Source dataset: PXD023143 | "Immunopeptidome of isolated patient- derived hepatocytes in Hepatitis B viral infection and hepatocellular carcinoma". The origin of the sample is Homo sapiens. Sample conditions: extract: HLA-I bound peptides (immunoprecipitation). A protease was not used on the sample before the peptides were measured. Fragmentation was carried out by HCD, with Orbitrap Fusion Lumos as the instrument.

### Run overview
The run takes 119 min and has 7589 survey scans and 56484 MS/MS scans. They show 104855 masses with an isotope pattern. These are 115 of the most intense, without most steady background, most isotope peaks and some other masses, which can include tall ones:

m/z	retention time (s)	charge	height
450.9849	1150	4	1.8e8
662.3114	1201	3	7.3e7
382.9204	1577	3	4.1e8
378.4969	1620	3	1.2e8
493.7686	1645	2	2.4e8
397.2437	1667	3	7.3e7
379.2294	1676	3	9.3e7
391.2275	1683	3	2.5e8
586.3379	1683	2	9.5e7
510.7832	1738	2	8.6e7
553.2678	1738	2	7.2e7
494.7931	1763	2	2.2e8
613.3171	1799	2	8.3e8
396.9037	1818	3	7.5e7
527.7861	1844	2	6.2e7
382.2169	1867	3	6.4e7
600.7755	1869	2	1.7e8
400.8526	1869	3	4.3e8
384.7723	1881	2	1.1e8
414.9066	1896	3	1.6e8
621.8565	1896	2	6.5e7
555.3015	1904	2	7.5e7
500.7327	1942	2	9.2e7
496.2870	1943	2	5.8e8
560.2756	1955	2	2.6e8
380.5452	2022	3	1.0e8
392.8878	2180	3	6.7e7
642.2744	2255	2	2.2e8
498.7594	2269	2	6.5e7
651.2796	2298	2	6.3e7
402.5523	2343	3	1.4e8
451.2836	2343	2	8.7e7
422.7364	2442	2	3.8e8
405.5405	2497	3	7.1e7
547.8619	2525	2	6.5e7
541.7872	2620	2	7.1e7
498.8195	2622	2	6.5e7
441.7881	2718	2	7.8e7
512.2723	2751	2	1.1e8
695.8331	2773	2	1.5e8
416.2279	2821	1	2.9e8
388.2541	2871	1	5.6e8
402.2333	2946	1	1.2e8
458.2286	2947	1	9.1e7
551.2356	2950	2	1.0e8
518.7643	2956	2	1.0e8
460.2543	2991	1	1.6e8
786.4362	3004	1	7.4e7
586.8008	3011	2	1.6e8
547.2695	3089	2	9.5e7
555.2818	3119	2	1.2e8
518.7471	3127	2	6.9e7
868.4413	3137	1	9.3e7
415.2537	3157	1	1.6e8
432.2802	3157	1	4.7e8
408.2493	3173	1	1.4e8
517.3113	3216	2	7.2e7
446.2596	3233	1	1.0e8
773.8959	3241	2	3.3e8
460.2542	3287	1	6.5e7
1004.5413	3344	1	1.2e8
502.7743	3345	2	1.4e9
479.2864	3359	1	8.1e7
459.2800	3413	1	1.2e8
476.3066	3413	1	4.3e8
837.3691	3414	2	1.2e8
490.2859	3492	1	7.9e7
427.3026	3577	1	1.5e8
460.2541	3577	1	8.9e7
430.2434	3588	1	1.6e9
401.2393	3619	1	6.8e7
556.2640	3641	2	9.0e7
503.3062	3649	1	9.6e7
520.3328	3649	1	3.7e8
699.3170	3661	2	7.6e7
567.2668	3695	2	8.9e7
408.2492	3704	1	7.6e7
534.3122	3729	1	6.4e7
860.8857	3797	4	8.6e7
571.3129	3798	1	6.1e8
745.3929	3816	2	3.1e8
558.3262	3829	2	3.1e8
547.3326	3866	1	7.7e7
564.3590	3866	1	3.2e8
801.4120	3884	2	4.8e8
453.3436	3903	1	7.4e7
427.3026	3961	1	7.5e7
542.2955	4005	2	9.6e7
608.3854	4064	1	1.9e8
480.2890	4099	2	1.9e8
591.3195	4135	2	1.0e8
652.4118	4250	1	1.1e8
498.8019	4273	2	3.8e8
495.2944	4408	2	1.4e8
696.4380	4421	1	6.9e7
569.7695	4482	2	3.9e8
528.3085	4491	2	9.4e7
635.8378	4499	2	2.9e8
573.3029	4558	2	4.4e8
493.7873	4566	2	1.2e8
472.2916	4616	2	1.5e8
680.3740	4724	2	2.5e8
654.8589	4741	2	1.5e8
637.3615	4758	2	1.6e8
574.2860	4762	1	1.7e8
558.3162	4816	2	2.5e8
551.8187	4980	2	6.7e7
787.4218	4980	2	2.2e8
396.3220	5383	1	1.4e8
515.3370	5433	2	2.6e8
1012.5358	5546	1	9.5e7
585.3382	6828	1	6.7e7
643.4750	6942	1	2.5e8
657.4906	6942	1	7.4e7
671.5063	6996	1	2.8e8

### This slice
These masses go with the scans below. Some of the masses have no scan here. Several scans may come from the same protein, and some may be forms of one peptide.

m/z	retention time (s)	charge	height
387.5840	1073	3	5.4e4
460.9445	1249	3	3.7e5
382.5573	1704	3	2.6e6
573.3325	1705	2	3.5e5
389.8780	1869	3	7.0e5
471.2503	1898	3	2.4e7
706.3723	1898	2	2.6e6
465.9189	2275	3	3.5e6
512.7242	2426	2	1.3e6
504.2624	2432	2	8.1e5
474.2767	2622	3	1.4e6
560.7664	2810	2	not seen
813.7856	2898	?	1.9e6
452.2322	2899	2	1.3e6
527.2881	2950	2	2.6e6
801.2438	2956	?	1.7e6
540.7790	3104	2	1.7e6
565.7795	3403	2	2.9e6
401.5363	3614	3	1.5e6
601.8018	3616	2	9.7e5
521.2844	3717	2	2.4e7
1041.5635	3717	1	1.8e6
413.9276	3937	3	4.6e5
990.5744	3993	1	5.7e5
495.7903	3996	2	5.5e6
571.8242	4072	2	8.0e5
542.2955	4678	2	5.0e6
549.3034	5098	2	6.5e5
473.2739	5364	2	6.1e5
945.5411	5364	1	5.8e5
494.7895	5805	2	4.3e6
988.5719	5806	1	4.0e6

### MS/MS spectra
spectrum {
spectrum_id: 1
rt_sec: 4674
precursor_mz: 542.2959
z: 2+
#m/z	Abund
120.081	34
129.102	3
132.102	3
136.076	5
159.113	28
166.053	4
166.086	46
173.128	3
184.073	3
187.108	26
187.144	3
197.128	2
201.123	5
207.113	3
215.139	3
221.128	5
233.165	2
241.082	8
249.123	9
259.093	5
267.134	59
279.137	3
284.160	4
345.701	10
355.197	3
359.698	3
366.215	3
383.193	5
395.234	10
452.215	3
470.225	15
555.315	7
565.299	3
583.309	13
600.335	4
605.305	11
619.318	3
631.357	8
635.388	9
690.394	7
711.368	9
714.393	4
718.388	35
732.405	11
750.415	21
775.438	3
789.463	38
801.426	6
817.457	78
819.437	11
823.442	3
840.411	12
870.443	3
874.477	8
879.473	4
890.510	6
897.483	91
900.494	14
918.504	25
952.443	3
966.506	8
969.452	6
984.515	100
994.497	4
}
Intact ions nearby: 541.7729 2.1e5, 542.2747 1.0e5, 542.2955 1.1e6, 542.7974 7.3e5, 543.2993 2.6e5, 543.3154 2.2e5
Fragment assignments: [(166.086, "y1 +F"), (267.134, "y2 +T"), (635.388, "y5 +RLV"), (750.415, "y6 +D"), (897.483, "y7 +F"), (984.515, "y8 +S"), (187.108, "b2 +VS"), (605.305, "b5 +FDR"), (718.388, "b6 +L"), (359.698, "b6++"), (817.457, "b7 +V"), (918.504, "b8 +T"), (249.123, "y2-H2O"), (732.405, "y6-H2O"), (879.473, "y7-H2O"), (966.506, "y8-H2O"), (900.494, "b8-H2O"), (159.113, "a2"), (690.394, "a6"), (789.463, "a7"), (890.510, "a8"), (173.128, "int. VT-CO"), (201.123, "int. VT"), (120.081, "F immonium")]
Rank 1: VSFDRLVTF
Confidence: 0.99
Lower-ranked matches: nothing close
Protein: ATP-binding cassette sub-family C member 6 (ABCC6, O95255)

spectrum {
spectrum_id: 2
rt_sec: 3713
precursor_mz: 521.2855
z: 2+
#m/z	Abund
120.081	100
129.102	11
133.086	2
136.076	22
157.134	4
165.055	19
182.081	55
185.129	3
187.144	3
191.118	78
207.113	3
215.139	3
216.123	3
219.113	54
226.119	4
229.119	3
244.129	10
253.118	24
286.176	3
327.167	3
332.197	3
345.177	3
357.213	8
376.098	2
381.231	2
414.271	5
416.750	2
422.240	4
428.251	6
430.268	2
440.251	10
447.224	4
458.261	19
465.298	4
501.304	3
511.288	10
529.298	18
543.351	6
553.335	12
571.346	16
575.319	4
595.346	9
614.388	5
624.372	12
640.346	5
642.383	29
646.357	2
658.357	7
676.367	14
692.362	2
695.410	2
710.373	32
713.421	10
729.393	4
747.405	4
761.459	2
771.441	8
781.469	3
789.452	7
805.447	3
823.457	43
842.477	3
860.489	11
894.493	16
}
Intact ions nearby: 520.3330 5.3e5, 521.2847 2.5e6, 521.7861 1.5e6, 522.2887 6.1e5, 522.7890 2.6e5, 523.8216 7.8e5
Fragment assignments: [(182.081, "y1 +Y"), (253.118, "y2 +A"), (595.346, "y5 +KTI"), (710.373, "y6 +D"), (823.457, "y7 +I"), (894.493, "y8 +A"), (219.113, "b2 +FA"), (332.197, "b3 +I"), (447.224, "b4 +D"), (575.319, "b5 +K"), (676.367, "b6 +T"), (789.452, "b7 +I"), (860.489, "b8 +A"), (692.362, "y6-H2O"), (805.447, "y7-H2O"), (658.357, "b6-H2O"), (771.441, "b7-H2O"), (842.477, "b8-H2O"), (191.118, "a2"), (761.459, "a7"), (157.134, "int. AI-CO"), (185.129, "int. AI"), (187.144, "int. TI-CO"), (215.139, "int. TI"), (229.119, "int. ID"), (244.129, "int. DK"), (286.176, "int. TIA"), (327.167, "int. DKT-H2O"), (345.177, "int. DKT"), (357.213, "int. IDK"), (414.271, "int. KTIA"), (428.251, "int. AIDK"), (458.261, "int. IDKT"), (120.081, "F immonium"), (136.076, "Y immonium")]
Rank 1: FAIDKTIAY
Confidence: 0.99
Lower-ranked matches: nothing close
Protein: Sarcosine dehydrogenase, mitochondrial (SARDH, Q9UL12)

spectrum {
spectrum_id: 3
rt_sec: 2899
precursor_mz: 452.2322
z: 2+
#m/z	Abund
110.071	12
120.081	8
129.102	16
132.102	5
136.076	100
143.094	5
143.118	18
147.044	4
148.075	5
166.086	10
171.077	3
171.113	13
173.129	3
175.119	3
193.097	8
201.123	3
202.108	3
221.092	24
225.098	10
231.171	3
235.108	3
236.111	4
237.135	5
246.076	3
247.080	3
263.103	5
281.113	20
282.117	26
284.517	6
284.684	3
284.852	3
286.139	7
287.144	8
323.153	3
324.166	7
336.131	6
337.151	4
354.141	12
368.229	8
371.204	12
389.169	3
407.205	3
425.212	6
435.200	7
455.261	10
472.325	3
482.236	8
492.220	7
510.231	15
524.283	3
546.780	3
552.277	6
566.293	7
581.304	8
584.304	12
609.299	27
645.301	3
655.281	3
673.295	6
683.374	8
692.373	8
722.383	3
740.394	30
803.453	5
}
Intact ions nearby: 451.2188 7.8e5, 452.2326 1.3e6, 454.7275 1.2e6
Fragment assignments: [(132.102, "y1 +L"), (231.171, "y2 +V"), (368.229, "y3 +H"), (455.261, "y4 +S"), (584.304, "y5 +E"), (683.374, "y6 +V"), (740.394, "y7 +G"), (221.092, "b2 +YG"), (673.295, "b6"), (337.151, "b6++"), (566.293, "y5-H2O"), (722.383, "y7-H2O"), (655.281, "b6-H2O"), (193.097, "a2"), (645.301, "a6"), (225.098, "int. SH"), (237.135, "int. HV"), (286.139, "int. GVE"), (324.166, "int. SHV"), (336.131, "int. ESH-H2O"), (354.141, "int. ESH"), (110.071, "H immonium"), (136.076, "Y immonium")]
Rank 1: YGVESHVL
Confidence: 0.99
Lower-ranked matches: nothing close
Protein: Sarcosine dehydrogenase, mitochondrial (SARDH, Q9UL12)

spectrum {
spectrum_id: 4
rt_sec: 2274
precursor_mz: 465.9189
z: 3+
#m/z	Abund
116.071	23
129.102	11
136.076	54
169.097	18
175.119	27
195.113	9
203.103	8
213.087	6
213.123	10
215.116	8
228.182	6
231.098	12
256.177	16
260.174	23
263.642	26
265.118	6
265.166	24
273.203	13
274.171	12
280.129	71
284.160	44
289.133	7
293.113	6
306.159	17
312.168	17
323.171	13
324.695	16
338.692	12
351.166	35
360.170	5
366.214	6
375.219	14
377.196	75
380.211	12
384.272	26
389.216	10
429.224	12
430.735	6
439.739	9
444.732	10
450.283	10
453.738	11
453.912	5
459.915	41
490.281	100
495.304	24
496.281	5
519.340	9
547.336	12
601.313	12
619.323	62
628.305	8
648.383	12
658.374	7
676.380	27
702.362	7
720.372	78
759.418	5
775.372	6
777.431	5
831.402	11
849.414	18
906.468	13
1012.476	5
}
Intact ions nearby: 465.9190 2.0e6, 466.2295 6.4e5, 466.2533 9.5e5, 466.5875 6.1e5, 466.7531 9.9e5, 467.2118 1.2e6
Fragment assignments: [(175.119, "y1 +R"), (306.159, "y2 +M"), (377.196, "y3 +A"), (490.281, "y4 +L"), (619.323, "y5 +E"), (720.372, "y6 +T"), (849.414, "y7 +E"), (1012.476, "y8 +Y"), (256.177, "b2 +RV"), (384.272, "b3 +K"), (547.336, "b4 +Y"), (274.171, "b4++"), (676.380, "b5 +E"), (338.692, "b5++"), (777.431, "b6 +T"), (389.216, "b6++"), (906.468, "b7 +E"), (453.738, "b7++"), (289.133, "y2-NH3"), (360.170, "y3-NH3"), (601.313, "y5-H2O"), (702.362, "y6-H2O"), (831.402, "y7-H2O"), (265.166, "b4-H2O++"), (658.374, "b5-H2O"), (759.418, "b6-H2O"), (380.211, "b6-H2O++"), (444.732, "b7-H2O++"), (228.182, "a2"), (519.340, "a4"), (648.383, "a5"), (459.915, "p-H2O+++"), (203.103, "int. ET-CO"), (213.087, "int. ET-H2O"), (231.098, "int. ET"), (265.118, "int. YE-CO"), (293.113, "int. YE"), (136.076, "Y immonium")]
Rank 1: RVKYETELAMR
Confidence: 0.99
Lower-ranked matches: nothing close
Protein: Keratin, type I cytoskeletal 18 (KRT18, P05783) (or a close relative)

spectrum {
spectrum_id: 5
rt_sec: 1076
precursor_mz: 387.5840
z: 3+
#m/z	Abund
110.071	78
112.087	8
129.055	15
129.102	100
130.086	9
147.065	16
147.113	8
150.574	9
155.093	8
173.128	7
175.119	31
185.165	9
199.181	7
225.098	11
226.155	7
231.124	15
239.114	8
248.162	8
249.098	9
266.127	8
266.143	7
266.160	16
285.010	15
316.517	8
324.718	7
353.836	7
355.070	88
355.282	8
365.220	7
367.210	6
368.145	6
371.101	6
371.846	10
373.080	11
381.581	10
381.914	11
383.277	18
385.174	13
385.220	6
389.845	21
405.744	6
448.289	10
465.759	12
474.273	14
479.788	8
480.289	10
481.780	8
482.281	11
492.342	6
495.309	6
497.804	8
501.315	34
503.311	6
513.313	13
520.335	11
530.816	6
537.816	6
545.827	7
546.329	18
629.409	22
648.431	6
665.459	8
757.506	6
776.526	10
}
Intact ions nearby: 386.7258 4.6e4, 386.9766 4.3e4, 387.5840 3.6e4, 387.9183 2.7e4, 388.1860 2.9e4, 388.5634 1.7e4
Fragment assignments: [(147.113, "y1 +K"), (248.162, "y2 +T"), (385.220, "y3 +H"), (513.313, "y4 +K"), (383.277, "b3 +RIL"), (520.335, "b4 +H"), (648.431, "b5 +K"), (324.718, "b5++"), (776.526, "b6 +K"), (129.102, "y1-H2O"), (130.086, "y1-NH3"), (367.210, "y3-H2O"), (495.309, "y4-H2O"), (503.311, "b4-NH3"), (448.289, "b7-H2O++"), (355.282, "a3"), (492.342, "a4"), (381.581, "p-H2O+++"), (110.071, "H immonium"), (112.087, "R-NH3 immonium"), (381.914, "p-H2O+++ M+1")]
Rank 1: RILHKKHTK
Confidence: 0.99
Lower-ranked matches: nothing close
Protein: ATP-dependent RNA helicase DDX24 (DDX24, Q9GZR7)

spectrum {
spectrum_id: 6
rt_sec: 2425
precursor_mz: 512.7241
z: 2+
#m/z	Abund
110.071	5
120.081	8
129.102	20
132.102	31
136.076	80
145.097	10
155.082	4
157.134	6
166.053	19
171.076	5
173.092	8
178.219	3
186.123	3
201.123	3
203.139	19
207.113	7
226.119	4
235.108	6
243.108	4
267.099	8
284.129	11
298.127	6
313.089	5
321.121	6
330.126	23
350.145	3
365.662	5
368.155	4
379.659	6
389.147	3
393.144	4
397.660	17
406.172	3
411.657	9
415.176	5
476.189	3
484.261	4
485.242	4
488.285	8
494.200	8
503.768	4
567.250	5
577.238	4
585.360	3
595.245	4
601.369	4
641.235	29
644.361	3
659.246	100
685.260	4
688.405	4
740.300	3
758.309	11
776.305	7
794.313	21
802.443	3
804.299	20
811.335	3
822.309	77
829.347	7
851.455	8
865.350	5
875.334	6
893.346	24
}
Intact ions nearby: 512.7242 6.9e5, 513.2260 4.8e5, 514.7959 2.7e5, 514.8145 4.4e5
Fragment assignments: [(132.102, "y1 +I"), (203.139, "y2 +A"), (368.155, "b3 +EHT"), (659.246, "b6 +SGM(ox)"), (330.126, "b6++"), (822.309, "b7 +Y"), (411.657, "b7++"), (893.346, "b8 +A"), (350.145, "b3-H2O"), (494.200, "b5-H2O"), (595.245, "b6-CH4SO"), (641.235, "b6-H2O"), (321.121, "b6-H2O++"), (758.309, "b7-CH4SO"), (804.299, "b7-H2O"), (829.347, "b8-CH4SO"), (875.334, "b8-H2O"), (794.313, "a7"), (865.350, "a8"), (207.113, "int. YA-CO"), (235.108, "int. YA"), (393.144, "int. TSGM(ox)"), (110.071, "H immonium"), (136.076, "Y immonium")]
Rank 1: EHTSGM(ox)YAI
Confidence: 0.98
Lower-ranked matches: nothing close
Protein: Angiopoietin-related protein 3 (ANGPTL3, Q9Y5C1)

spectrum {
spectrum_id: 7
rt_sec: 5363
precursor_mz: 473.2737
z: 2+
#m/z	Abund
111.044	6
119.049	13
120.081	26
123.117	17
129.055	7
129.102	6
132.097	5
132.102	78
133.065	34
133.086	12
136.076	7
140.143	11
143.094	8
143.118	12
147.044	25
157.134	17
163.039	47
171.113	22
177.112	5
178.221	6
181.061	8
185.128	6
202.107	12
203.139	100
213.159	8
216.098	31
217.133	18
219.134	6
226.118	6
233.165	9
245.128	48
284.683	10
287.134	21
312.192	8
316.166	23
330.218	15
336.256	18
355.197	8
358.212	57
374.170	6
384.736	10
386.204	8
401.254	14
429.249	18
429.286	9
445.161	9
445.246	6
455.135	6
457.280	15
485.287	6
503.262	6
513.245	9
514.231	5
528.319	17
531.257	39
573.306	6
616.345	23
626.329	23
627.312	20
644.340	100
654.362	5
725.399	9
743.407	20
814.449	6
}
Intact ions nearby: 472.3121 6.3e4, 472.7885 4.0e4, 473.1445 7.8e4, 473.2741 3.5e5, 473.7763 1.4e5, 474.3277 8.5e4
Fragment assignments: [(132.102, "y1 +L"), (203.139, "y2 +A"), (216.098, "b2 +SQ"), (287.134, "b3 +A"), (531.257, "b5 +PF"), (644.340, "b6 +I"), (743.407, "b7 +V"), (814.449, "b8 +A"), (185.128, "y2-H2O"), (513.245, "b5-H2O"), (514.231, "b5-NH3"), (626.329, "b6-H2O"), (627.312, "b6-NH3"), (725.399, "b7-H2O"), (503.262, "a5"), (616.345, "a6"), (143.118, "int. VA-CO"), (171.113, "int. VA"), (213.159, "int. IV"), (217.133, "int. PF-CO"), (245.128, "int. PF"), (316.166, "int. APF"), (358.212, "int. PFI"), (429.249, "int. APFI"), (457.280, "int. PFIV"), (528.319, "int. PFIVA"), (120.081, "F immonium")]
Rank 1: SQAPFIVAL
Confidence: 0.99
Lower-ranked matches: nothing close
Protein: P3 protein (SLC10A3, P09131)

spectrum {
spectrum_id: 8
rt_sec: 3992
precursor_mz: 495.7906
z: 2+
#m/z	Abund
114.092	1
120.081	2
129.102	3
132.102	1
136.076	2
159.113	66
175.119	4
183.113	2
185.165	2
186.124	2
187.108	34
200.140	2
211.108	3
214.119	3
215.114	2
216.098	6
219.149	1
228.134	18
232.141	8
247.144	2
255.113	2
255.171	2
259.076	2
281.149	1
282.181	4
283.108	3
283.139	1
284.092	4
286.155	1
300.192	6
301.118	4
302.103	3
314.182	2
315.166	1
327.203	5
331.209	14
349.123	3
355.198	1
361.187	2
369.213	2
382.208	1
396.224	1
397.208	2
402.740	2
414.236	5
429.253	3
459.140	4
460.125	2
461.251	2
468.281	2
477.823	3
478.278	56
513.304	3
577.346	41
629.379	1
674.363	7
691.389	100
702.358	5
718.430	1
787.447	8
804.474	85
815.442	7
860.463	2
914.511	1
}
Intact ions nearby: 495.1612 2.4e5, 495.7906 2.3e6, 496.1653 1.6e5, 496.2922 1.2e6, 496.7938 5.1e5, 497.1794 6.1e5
Fragment assignments: [(175.119, "y1 +R"), (232.141, "y2 +G"), (331.209, "y3 +V"), (478.278, "y4 +F"), (577.346, "y5 +V"), (691.389, "y6 +N"), (804.474, "y7 +I"), (402.740, "y7++"), (187.108, "b2 +SV"), (300.192, "b3 +I"), (414.236, "b4 +N"), (513.304, "b5 +V"), (215.114, "y2-NH3"), (314.182, "y3-NH3"), (461.251, "y4-NH3"), (674.363, "y6-NH3"), (787.447, "y7-NH3"), (282.181, "b3-H2O"), (396.224, "b4-H2O"), (397.208, "b4-NH3"), (159.113, "a2"), (186.124, "int. NV-CO"), (200.140, "int. IN-CO"), (214.119, "int. NV"), (219.149, "int. VF-CO"), (228.134, "int. IN"), (247.144, "int. VF"), (327.203, "int. VIN"), (361.187, "int. NVF"), (120.081, "F immonium")]
Rank 1: SVINVFVGR
Confidence: 0.99
Lower-ranked matches: nothing close
Protein: NHS-like protein 1 (NHSL1, Q5SYE7)

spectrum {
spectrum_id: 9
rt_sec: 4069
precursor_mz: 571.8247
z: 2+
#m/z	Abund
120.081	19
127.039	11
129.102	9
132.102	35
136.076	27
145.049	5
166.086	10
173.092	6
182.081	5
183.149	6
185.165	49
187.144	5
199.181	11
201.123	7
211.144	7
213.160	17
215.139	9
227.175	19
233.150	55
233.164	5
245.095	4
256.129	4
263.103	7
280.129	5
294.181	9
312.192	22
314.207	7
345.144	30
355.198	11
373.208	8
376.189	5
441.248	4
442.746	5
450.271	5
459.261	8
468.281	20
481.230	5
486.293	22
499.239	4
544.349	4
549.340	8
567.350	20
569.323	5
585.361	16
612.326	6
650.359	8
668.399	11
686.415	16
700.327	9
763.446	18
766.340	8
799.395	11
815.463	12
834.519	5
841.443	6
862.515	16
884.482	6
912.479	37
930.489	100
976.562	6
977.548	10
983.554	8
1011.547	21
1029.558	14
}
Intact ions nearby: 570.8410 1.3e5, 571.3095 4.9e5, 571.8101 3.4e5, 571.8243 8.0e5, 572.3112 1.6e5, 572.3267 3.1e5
Fragment assignments: [(132.102, "y1 +L"), (686.415, "y6"), (815.463, "y7 +E"), (930.489, "y8 +D"), (1029.558, "y9 +V"), (213.160, "b2 +LV"), (841.443, "b7"), (912.479, "b8 +A"), (1011.547, "b9 +V"), (355.198, "b6-NH3++"), (185.165, "a2"), (884.482, "a8"), (983.554, "a9")]
Rank 1: LVDELRDAVL
Confidence: 0.99
Lower-ranked matches: nothing close
Protein: ADP-ribosylation factor 4 (ARF4, P18085)

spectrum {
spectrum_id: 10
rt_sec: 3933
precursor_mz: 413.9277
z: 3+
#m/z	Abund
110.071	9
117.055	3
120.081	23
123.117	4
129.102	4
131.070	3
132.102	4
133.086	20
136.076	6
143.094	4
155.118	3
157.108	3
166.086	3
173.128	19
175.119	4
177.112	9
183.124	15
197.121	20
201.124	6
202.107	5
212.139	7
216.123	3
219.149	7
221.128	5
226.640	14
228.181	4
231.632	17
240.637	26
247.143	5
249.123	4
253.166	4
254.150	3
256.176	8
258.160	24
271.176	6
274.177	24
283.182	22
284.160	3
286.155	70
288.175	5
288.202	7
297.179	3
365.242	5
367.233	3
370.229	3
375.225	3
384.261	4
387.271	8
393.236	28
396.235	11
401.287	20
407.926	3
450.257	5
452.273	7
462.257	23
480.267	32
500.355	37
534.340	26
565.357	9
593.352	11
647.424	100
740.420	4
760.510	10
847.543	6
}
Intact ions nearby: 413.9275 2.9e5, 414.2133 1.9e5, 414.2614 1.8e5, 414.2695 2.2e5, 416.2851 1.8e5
Fragment assignments: [(132.102, "y1 +L"), (288.202, "y2 +R"), (401.287, "y3 +L"), (500.355, "y4 +V"), (647.424, "y5 +F"), (760.510, "y6 +I"), (847.543, "y7 +S"), (256.176, "b2 +RV"), (393.236, "b3 +H"), (197.121, "b3++"), (480.267, "b4 +S"), (240.637, "b4++"), (593.352, "b5 +I"), (297.179, "b5++"), (740.420, "b6 +F"), (271.176, "y2-NH3"), (384.261, "y3-NH3"), (120.081, "b2-NH3++"), (375.225, "b3-H2O"), (462.257, "b4-H2O"), (231.632, "b4-H2O++"), (288.175, "b5-H2O++"), (228.181, "a2"), (365.242, "a3"), (452.273, "a4"), (565.357, "a5"), (407.926, "p-H2O+++"), (173.128, "int. SI-CO"), (201.124, "int. SI"), (219.149, "int. FV-CO"), (247.143, "int. FV"), (110.071, "H immonium")]
Rank 1: RVHSIFVLRL
Confidence: 0.99
Lower-ranked matches: nothing close
Protein: Dol-P-Man:Man(5)GlcNAc(2)-PP-Dol alpha-1,3-mannosyltransferase (ALG3, Q92685)

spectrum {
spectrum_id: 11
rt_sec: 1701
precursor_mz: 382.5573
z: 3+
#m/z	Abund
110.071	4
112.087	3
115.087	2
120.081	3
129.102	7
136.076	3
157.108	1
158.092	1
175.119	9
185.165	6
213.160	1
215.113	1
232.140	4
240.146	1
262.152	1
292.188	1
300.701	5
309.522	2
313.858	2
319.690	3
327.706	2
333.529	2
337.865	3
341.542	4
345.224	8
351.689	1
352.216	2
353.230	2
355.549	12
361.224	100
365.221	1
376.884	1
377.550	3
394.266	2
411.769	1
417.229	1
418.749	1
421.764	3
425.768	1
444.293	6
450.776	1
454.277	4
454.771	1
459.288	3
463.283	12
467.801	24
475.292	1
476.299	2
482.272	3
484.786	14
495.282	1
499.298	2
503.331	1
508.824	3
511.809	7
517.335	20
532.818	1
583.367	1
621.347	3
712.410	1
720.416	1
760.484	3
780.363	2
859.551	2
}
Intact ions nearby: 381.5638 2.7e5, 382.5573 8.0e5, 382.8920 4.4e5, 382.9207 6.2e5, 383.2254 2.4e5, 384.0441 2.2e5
Fragment assignments: [(175.119, "y1 +R"), (232.140, "y2 +G"), (345.224, "y3 +I"), (444.293, "y4 +V"), (300.701, "y5++ +R"), (365.221, "y6++ +E"), (421.764, "y7++ +L"), (495.282, "y8++ +M(ox)"), (417.229, "b3 +RM(ox)L"), (351.689, "b5++ +ER"), (157.108, "y1-H2O"), (158.092, "y1-NH3"), (215.113, "y2-NH3"), (583.367, "y5-NH3"), (292.188, "y5-NH3++"), (712.410, "y6-NH3"), (463.283, "y8-CH4SO++"), (240.146, "b2-CH4SO"), (353.230, "b3-CH4SO"), (482.272, "b4-CH4SO"), (361.224, "p-CH4SO+++"), (376.884, "p-NH3+++"), (112.087, "R-NH3 immonium")]
Rank 1: RM(ox)LERVIGR
Confidence: 0.90
Lower-ranked matches: nothing close
Protein: Phospholipid-transporting ATPase IF (ATP11B, Q9Y2G3)

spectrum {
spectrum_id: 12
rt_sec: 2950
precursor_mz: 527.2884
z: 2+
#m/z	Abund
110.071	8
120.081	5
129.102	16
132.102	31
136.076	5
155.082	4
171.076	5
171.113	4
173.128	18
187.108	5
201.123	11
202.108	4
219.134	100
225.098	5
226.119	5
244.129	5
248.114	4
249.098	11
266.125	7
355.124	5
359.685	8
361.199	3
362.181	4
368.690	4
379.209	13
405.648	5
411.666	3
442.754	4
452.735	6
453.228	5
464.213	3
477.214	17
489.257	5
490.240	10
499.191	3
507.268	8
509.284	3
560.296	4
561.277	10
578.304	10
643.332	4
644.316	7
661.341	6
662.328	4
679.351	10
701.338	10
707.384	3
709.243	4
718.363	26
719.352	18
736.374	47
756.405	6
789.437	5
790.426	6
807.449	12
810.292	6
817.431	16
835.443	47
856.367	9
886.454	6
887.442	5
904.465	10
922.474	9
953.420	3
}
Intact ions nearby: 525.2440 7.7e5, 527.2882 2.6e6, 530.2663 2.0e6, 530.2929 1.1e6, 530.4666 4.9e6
Fragment assignments: [(132.102, "y1 +L"), (219.134, "y2 +S"), (266.125, "b2 +QH"), (379.209, "b3 +L"), (507.268, "b4 +Q"), (578.304, "b5 +A"), (679.351, "b6 +T"), (736.374, "b7 +G"), (368.690, "b7++"), (835.443, "b8 +V"), (922.474, "b9 +S"), (201.123, "y2-H2O"), (248.114, "b2-H2O"), (249.098, "b2-NH3"), (361.199, "b3-H2O"), (362.181, "b3-NH3"), (489.257, "b4-H2O"), (490.240, "b4-NH3"), (560.296, "b5-H2O"), (561.277, "b5-NH3"), (661.341, "b6-H2O"), (662.328, "b6-NH3"), (718.363, "b7-H2O"), (719.352, "b7-NH3"), (359.685, "b7-H2O++"), (817.431, "b8-H2O"), (904.465, "b9-H2O"), (452.735, "b9-H2O++"), (453.228, "b9-NH3++"), (807.449, "a8"), (187.108, "int. VS"), (226.119, "int. GVS-H2O"), (244.129, "int. GVS"), (110.071, "H immonium")]
Rank 1: QHLQATGVSL
Confidence: 0.99
Lower-ranked matches: nothing close
Protein: Cullin-3 (CUL3, Q13618)

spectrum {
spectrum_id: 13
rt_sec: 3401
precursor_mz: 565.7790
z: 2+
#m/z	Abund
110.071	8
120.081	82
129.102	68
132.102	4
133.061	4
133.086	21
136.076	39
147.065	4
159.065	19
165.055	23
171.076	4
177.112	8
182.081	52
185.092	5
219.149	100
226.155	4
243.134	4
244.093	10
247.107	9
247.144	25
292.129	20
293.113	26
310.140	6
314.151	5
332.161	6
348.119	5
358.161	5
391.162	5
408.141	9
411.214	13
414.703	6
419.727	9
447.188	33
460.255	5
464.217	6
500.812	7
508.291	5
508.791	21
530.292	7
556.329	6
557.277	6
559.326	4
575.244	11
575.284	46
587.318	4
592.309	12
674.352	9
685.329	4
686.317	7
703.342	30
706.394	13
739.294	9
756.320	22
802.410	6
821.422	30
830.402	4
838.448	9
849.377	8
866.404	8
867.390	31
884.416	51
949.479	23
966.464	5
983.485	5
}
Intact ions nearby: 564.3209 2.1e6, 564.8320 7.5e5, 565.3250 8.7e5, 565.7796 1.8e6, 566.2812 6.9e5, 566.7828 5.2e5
Fragment assignments: [(182.081, "y1 +Y"), (310.140, "y2 +Q"), (756.320, "y6"), (884.416, "y7 +K"), (983.485, "y8 +V"), (247.144, "b2 +FV"), (559.326, "b5 +KPS"), (706.394, "b6 +F"), (821.422, "b7 +D"), (411.214, "b7++"), (949.479, "b8 +Q"), (292.129, "y2-H2O"), (293.113, "y2-NH3"), (408.141, "y3-NH3"), (739.294, "y6-NH3"), (866.404, "y7-H2O"), (867.390, "y7-NH3"), (966.464, "y8-NH3"), (219.149, "a2"), (185.092, "int. PS"), (226.155, "int. KP"), (244.093, "int. DQ"), (314.151, "int. PSF-H2O"), (332.161, "int. PSF"), (391.162, "int. FDQ"), (447.188, "int. PSFD"), (460.255, "int. KPSF"), (575.244, "int. PSFDQ"), (120.081, "F immonium"), (136.076, "Y immonium")]
Rank 1: FVKPSFDQY
Confidence: 0.99
Lower-ranked matches: nothing close
Protein: Uridine-cytidine kinase-like 1 (UCKL1, Q9NWZ5)

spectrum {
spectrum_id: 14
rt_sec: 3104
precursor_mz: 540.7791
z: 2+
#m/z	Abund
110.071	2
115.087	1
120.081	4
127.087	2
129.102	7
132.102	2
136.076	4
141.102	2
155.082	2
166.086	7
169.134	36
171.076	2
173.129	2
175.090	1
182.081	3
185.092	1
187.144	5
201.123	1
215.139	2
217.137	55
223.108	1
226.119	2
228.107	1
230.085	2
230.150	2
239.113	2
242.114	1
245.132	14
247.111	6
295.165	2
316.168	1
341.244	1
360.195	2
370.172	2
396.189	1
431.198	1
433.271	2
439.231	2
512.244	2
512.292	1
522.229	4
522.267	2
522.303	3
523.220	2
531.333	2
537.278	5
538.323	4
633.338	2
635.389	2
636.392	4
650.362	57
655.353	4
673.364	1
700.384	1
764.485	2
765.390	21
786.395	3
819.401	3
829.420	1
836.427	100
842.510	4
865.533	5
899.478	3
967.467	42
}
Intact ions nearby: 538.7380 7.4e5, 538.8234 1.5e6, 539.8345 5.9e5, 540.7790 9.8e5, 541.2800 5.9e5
Fragment assignments: [(182.081, "y1 +Y"), (537.278, "y4 +RAQ"), (650.362, "y5 +I"), (765.390, "y6 +D"), (836.427, "y7 +A"), (967.467, "y8 +M"), (245.132, "b2 +IM"), (316.168, "b3 +A"), (431.198, "b4 +D"), (700.384, "b6 +IR"), (899.478, "b8 +AQ"), (633.338, "y5-NH3"), (819.401, "y7-NH3"), (217.137, "a2"), (136.076, "Y immonium")]
Rank 1: IMADIRAQY
Confidence: 0.99
Lower-ranked matches: nothing close
Protein: Keratin, type I cytoskeletal 18 (KRT18, P05783) (or a close relative)

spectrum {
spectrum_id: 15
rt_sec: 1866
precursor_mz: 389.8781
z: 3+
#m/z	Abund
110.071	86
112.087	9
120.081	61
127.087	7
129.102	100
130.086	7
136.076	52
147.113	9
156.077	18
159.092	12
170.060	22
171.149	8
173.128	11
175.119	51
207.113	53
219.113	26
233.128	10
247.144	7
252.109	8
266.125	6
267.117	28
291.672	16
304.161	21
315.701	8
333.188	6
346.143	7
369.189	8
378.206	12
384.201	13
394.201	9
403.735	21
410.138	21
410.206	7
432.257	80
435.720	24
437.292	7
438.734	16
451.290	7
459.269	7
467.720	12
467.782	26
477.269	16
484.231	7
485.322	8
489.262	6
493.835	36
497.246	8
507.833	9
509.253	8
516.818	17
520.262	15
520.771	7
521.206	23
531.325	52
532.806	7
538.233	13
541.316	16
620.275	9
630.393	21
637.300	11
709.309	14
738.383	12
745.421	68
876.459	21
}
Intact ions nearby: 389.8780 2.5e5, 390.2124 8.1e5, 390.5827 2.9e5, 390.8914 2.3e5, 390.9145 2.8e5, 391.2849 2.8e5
Fragment assignments: [(175.119, "y1 +R"), (304.161, "y2 +E"), (432.257, "y3 +K"), (531.325, "y4 +V"), (630.393, "y5 +V"), (315.701, "y5++"), (745.421, "y6 +D"), (876.459, "y7 +M"), (438.734, "y7++"), (520.262, "y8++ +Y"), (538.233, "b4"), (637.300, "b5 +V"), (521.206, "b4-NH3"), (620.275, "b5-NH3"), (384.201, "p-NH3+++"), (346.143, "int. MDV"), (410.138, "int. YMD"), (112.087, "R-NH3 immonium"), (136.076, "Y immonium")]
Rank 1: KYMDVVKER
Confidence: 0.99
Lower-ranked matches: nothing close
Protein: ATP-dependent RNA helicase DDX24 (DDX24, Q9GZR7)

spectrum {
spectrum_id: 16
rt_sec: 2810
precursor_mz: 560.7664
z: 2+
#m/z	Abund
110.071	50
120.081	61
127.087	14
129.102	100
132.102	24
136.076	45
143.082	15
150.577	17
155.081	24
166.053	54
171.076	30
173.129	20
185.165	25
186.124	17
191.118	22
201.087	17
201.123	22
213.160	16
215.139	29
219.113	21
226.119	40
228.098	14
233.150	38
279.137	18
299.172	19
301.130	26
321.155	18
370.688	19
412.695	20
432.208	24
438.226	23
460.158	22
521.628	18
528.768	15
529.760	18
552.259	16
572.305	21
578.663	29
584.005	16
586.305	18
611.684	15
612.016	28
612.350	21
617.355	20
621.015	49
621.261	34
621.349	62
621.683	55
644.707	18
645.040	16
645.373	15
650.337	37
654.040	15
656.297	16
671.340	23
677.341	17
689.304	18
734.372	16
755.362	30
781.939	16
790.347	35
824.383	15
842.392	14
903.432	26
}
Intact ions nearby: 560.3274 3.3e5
Fragment assignments: [(132.102, "y1 +L"), (279.137, "y2 +M(ox)"), (301.130, "b2 +YH"), (656.297, "b5 +AHF"), (755.362, "b6 +V"), (842.392, "b7 +S"), (215.139, "y2-CH4SO"), (824.383, "b7-H2O"), (412.695, "b7-H2O++"), (528.768, "p-CH4SO++"), (110.071, "H immonium"), (120.081, "F immonium"), (136.076, "Y immonium")]
Rank 1: YHAHFVSM(ox)L
Confidence: 0.98
Lower-ranked matches: nothing close
Protein: DENN domain-containing protein 3 (DENND3, A2RUS2)

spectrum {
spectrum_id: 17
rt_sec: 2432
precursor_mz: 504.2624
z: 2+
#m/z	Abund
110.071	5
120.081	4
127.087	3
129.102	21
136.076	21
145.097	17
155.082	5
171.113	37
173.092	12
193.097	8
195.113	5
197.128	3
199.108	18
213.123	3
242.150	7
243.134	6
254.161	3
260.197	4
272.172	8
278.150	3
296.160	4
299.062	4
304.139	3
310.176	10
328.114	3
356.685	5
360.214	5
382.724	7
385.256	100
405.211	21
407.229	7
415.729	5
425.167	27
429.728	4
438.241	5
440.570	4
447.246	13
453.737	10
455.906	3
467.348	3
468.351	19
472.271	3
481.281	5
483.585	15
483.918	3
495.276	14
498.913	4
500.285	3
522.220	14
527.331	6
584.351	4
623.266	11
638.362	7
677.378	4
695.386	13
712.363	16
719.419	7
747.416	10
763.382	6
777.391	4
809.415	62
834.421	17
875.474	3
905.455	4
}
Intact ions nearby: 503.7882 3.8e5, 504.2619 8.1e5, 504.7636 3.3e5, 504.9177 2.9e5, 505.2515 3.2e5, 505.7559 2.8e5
Fragment assignments: [(385.256, "y3 +PRL"), (500.285, "y4 +D"), (712.363, "y6 +PD"), (356.685, "y6++"), (809.415, "y7 +P"), (405.211, "y7++"), (453.737, "y8++ +P"), (199.108, "b2 +TP"), (296.160, "b3 +P"), (623.266, "b6 +PDD"), (278.150, "b3-H2O"), (171.113, "a2"), (195.113, "int. PP"), (254.161, "int. PR"), (328.114, "int. PDD"), (425.167, "int. PPDD"), (522.220, "int. PPPDD")]
Rank 1: TPPPDDPRL
Confidence: 0.99
Lower-ranked matches: nothing close
Protein: Sorting nexin-15 (SNX15, Q9NRS6)

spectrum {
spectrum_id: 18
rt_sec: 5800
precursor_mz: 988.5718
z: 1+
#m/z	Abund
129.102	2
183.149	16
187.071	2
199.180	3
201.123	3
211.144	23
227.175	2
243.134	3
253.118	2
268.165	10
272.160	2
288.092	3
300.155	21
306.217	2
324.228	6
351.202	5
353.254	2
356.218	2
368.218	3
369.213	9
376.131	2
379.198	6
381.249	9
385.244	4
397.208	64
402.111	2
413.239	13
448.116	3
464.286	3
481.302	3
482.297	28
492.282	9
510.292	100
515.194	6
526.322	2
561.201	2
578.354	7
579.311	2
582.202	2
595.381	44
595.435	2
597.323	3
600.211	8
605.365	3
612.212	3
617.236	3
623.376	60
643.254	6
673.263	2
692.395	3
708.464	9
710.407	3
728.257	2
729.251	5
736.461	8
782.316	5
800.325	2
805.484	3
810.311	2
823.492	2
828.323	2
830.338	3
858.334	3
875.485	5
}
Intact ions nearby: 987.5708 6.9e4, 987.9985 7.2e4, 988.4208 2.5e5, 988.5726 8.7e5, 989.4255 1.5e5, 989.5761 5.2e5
Fragment assignments: [(253.118, "y2 +SF"), (875.485, "y8"), (211.144, "b2 +IP"), (324.228, "b3 +L"), (381.249, "b4 +G"), (510.292, "b5 +E"), (623.376, "b6 +I"), (736.461, "b7 +I"), (823.492, "b8 +S"), (492.282, "b5-H2O"), (605.365, "b6-H2O"), (805.484, "b8-H2O"), (183.149, "a2"), (353.254, "a4"), (482.297, "a5"), (595.381, "a6"), (708.464, "a7"), (187.071, "int. GE"), (199.180, "int. II-CO"), (201.123, "int. IS"), (227.175, "int. II"), (243.134, "int. EI"), (268.165, "int. PLG"), (300.155, "int. LGE"), (356.218, "int. EII"), (397.208, "int. PLGE"), (413.239, "int. LGEI")]
Rank 1: IPLGEIISF
Confidence: 0.99
Lower-ranked matches: nothing close
Protein: Acid ceramidase (ASAH1, Q13510)

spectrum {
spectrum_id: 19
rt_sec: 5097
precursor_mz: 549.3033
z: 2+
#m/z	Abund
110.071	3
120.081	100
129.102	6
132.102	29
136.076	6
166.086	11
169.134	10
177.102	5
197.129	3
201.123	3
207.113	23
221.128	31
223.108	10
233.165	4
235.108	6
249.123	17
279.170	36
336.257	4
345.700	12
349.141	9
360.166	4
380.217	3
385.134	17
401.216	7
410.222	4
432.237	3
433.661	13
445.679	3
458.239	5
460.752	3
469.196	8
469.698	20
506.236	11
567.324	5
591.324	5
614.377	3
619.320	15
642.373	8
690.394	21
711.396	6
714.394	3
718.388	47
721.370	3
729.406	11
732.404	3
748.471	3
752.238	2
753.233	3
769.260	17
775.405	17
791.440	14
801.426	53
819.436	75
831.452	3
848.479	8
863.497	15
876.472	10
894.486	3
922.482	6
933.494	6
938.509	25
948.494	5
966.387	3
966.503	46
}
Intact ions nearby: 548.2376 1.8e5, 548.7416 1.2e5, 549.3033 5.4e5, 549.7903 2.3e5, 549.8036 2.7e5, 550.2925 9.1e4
Fragment assignments: [(132.102, "y1 +L"), (279.170, "y2 +F"), (380.217, "y3 +T"), (748.471, "y6 +RLV"), (863.497, "y7 +D"), (235.108, "b2 +SF"), (506.236, "b4 +DR"), (619.320, "b5 +L"), (718.388, "b6 +V"), (819.436, "b7 +T"), (410.222, "b7++"), (966.503, "b8 +F"), (801.426, "b7-H2O"), (401.216, "b7-H2O++"), (948.494, "b8-H2O"), (207.113, "a2"), (591.324, "a5"), (690.394, "a6"), (791.440, "a7"), (938.509, "a8"), (201.123, "int. VT"), (221.128, "int. TF-CO"), (249.123, "int. TF"), (120.081, "F immonium")]
Rank 1: SFDRLVTFL
Confidence: 0.99
Lower-ranked matches: nothing close
Protein: ATP-binding cassette sub-family C member 6 (ABCC6, O95255)
Likely also present: QRFPLSFGF (2+, m/z 549.79): y1 166.086, y2 223.108, b3 432.237, b5 642.373, b6 729.406, b7 876.472, b8 933.494

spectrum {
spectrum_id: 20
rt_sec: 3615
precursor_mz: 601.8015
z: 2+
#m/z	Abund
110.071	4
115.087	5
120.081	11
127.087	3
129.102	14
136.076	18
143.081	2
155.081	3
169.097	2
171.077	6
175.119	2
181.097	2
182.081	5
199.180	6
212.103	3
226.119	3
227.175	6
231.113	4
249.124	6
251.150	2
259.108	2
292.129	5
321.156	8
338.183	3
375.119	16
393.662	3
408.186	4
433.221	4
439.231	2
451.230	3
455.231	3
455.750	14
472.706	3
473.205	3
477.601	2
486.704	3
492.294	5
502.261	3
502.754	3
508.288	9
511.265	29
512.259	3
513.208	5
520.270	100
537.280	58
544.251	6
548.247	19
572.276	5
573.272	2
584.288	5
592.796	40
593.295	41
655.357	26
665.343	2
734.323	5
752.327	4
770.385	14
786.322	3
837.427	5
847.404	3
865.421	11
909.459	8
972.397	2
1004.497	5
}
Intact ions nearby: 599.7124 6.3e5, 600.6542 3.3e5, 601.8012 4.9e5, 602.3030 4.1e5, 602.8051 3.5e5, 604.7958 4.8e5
Fragment assignments: [(182.081, "y1 +Y"), (338.183, "y2 +R"), (508.288, "y4 +GL"), (655.357, "y5 +F"), (770.385, "y6 +D"), (537.280, "y8++ +FR"), (433.221, "b3 +EFR"), (548.247, "b4 +D"), (865.421, "b7 +FGL"), (511.265, "b8++ +R"), (321.156, "y2-NH3"), (909.459, "y7-NH3"), (455.231, "y7-NH3++"), (259.108, "b2-H2O"), (734.323, "b6-H2O"), (847.404, "b7-H2O"), (1004.497, "b8-NH3"), (502.261, "b8-H2O++"), (502.754, "b8-NH3++"), (249.124, "a2"), (837.427, "a7"), (592.796, "p-H2O++"), (593.295, "p-NH3++"), (120.081, "F immonium"), (136.076, "Y immonium")]
Rank 1: EFRDFGLRY
Confidence: 0.99
Lower-ranked matches: nothing close
Protein: ATP-binding cassette sub-family C member 6 (ABCC6, O95255)

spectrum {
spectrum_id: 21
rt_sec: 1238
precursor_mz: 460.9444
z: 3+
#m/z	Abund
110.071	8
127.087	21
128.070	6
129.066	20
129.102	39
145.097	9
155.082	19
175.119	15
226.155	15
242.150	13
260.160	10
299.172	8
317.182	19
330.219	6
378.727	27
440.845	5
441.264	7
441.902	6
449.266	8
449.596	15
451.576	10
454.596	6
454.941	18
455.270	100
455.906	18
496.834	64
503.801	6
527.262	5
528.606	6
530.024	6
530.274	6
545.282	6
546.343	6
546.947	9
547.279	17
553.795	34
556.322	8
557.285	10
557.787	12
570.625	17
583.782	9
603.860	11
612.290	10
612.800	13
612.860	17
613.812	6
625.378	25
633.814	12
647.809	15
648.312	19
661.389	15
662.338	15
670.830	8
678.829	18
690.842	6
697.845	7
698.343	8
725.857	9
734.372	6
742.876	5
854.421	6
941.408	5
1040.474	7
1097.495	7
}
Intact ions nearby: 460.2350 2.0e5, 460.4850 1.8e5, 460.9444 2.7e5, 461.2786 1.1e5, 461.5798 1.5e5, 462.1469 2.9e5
Fragment assignments: [(175.119, "y1 +R"), (625.378, "y5"), (556.322, "y9++"), (612.860, "y10++ +I"), (378.727, "b6++"), (503.801, "b8++ +HL"), (603.860, "b10++ +IS"), (127.087, "b2-NH3++"), (454.941, "p-H2O+++"), (455.270, "p-NH3+++"), (110.071, "H immonium")]
Rank 1: RIKSRDHLISR
Confidence: 0.99
Lower-ranked matches: nothing close
Protein: NHS-like protein 1 (NHSL1, Q5SYE7)

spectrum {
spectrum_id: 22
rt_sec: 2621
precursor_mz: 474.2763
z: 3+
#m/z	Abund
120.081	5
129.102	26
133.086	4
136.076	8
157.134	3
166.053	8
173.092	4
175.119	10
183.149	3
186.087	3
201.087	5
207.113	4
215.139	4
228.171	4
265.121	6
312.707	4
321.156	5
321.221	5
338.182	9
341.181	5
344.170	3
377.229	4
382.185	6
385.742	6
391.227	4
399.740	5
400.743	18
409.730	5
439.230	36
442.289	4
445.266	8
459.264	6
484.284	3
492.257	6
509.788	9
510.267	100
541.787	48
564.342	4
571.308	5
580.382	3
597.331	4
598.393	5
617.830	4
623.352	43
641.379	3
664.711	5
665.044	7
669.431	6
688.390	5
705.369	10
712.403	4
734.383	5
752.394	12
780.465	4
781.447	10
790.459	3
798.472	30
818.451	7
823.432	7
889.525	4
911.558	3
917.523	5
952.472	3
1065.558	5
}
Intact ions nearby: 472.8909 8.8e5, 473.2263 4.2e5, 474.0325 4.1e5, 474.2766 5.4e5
Fragment assignments: [(175.119, "y1 +R"), (338.182, "y2 +Y"), (439.230, "y3 +T"), (510.267, "y4 +A"), (623.352, "y5 +I"), (752.394, "y6 +E"), (823.432, "y7 +A"), (952.472, "y8 +E"), (1065.558, "y9 +L"), (597.331, "y10++ +K"), (228.171, "b2 +KV"), (598.393, "b5 +KLE"), (669.431, "b6 +A"), (798.472, "b7 +E"), (399.740, "b7++"), (911.558, "b8 +I"), (321.156, "y2-NH3"), (492.257, "y4-H2O"), (734.383, "y6-H2O"), (580.382, "b5-H2O"), (780.465, "b7-H2O"), (781.447, "b7-NH3"), (391.227, "b7-NH3++"), (173.092, "int. AT"), (201.087, "int. EA"), (136.076, "Y immonium")]
Rank 1: KVKLEAEIATYR
Confidence: 0.99
Lower-ranked matches: nothing close
Protein: Keratin, type I cytoskeletal 18 (KRT18, P05783) (or a close relative)

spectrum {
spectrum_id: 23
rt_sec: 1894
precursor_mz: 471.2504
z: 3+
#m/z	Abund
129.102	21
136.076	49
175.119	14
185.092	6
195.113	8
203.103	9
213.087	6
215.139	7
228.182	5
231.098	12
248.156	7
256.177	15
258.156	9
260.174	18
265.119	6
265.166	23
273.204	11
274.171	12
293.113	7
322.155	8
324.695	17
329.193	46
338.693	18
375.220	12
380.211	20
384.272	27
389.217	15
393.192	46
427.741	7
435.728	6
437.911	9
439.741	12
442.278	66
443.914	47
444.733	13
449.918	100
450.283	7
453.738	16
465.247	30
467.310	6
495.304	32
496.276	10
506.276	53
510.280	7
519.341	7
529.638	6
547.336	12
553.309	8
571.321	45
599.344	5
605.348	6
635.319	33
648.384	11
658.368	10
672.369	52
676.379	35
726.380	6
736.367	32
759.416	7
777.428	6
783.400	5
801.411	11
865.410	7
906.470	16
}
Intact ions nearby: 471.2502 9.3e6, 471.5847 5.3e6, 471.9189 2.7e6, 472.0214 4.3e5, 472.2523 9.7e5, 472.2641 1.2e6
Relative to scan 4, this peptide measures about 15.99 Da heavier. Shared peaks include scan 4's b4++, b5, b5++, b6, b6++, b7, b7++ and y1. Shifted by that mass: that scan's y2 to 322.155, y3 to 393.192, y4 to 506.276, y5 to 635.319, y6 to 736.367.
Fragment assignments: [(175.119, "y1 +R"), (322.155, "y2 +M(ox)"), (393.192, "y3 +A"), (506.276, "y4 +L"), (635.319, "y5 +E"), (736.367, "y6 +T"), (865.410, "y7 +E"), (256.177, "b2 +RV"), (384.272, "b3 +K"), (547.336, "b4 +Y"), (274.171, "b4++"), (676.379, "b5 +E"), (338.693, "b5++"), (777.428, "b6 +T"), (389.217, "b6++"), (906.470, "b7 +E"), (453.738, "b7++"), (510.280, "b8++ +L"), (258.156, "y2-CH4SO"), (329.193, "y3-CH4SO"), (442.278, "y4-CH4SO"), (571.321, "y5-CH4SO"), (672.369, "y6-CH4SO"), (801.411, "y7-CH4SO"), (265.166, "b4-H2O++"), (658.368, "b5-H2O"), (759.416, "b6-H2O"), (380.211, "b6-H2O++"), (444.733, "b7-H2O++"), (228.182, "a2"), (519.341, "a4"), (648.384, "a5"), (449.918, "p-CH4SO+++"), (465.247, "p-H2O+++"), (203.103, "int. ET-CO"), (213.087, "int. ET-H2O"), (231.098, "int. ET"), (265.119, "int. YE-CO"), (293.113, "int. YE"), (136.076, "Y immonium")]
Rank 1: RVKYETELAM(ox)R
Confidence: 0.99
Lower-ranked matches: nothing close
Protein: Keratin, type I cytoskeletal 18 (KRT18, P05783) (or a close relative)

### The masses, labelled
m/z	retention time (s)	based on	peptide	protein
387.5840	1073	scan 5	RILHKKHTK	DDX24
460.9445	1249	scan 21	RIKSRDHLISR	NHSL1
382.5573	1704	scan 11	RM(ox)LERVIGR	ATP11B
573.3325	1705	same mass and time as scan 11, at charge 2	RM(ox)LERVIGR	ATP11B
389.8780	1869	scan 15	KYMDVVKER	DDX24
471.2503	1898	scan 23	RVKYETELAM(ox)R	KRT18 (or a close relative)
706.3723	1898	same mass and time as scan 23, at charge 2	RVKYETELAM(ox)R	KRT18 (or a close relative)
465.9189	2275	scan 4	RVKYETELAMR	KRT18 (or a close relative)
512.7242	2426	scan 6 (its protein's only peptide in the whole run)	EHTSGM(ox)YAI	ANGPTL3 (rests on one peptide)
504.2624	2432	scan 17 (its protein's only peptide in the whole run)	TPPPDDPRL	SNX15 (rests on one peptide)
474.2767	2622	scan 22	KVKLEAEIATYR	KRT18 (or a close relative)
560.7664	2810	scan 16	YHAHFVSM(ox)L	DENND3
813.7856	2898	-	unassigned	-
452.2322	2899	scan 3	YGVESHVL	SARDH
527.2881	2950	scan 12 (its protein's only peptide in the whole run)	QHLQATGVSL	CUL3 (rests on one peptide)
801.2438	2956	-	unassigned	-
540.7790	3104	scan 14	IMADIRAQY	KRT18 (or a close relative)
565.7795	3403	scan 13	FVKPSFDQY	UCKL1
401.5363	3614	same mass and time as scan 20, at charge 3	EFRDFGLRY	ABCC6
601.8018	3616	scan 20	EFRDFGLRY	ABCC6
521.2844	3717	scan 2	FAIDKTIAY	SARDH
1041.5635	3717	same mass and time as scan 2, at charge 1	FAIDKTIAY	SARDH
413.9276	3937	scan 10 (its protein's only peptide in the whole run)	RVHSIFVLRL	ALG3 (rests on one peptide)
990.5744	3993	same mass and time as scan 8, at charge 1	SVINVFVGR	NHSL1
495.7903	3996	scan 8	SVINVFVGR	NHSL1
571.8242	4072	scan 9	LVDELRDAVL	ARF4
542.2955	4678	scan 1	VSFDRLVTF	ABCC6
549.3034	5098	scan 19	SFDRLVTFL	ABCC6
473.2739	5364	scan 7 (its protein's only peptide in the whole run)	SQAPFIVAL	SLC10A3 (rests on one peptide)
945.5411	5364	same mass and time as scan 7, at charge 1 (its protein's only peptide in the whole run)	SQAPFIVAL	SLC10A3 (rests on one peptide)
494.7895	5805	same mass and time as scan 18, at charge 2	IPLGEIISF	ASAH1
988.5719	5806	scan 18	IPLGEIISF	ASAH1

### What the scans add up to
- Scans 1, 19 and 20: 3 peptides of ATP-binding cassette sub-family C member 6 (ABCC6, O95255). These scans cover residues 596-605 and 1266-1274 of its 1503 residues.
- Scans 2 and 3: 2 peptides of Sarcosine dehydrogenase, mitochondrial (SARDH, Q9UL12). These scans cover residues 175-182 and 859-867 of its 918 residues.
- Scans 4, 14, 22 and 23: 3 peptides of Keratin, type I cytoskeletal 18 (KRT18, P05783). These scans cover residues 165-175, 248-256 and 370-381 of its 430 residues.
- Scans 5 and 15: 2 peptides of ATP-dependent RNA helicase DDX24 (DDX24, Q9GZR7). These scans cover residues 519-527 and 720-728 of its 859 residues.
- Scans 8 and 21: 2 peptides of NHS-like protein 1 (NHSL1, Q5SYE7). These scans cover residues 451-461 and 639-647 of its 1610 residues.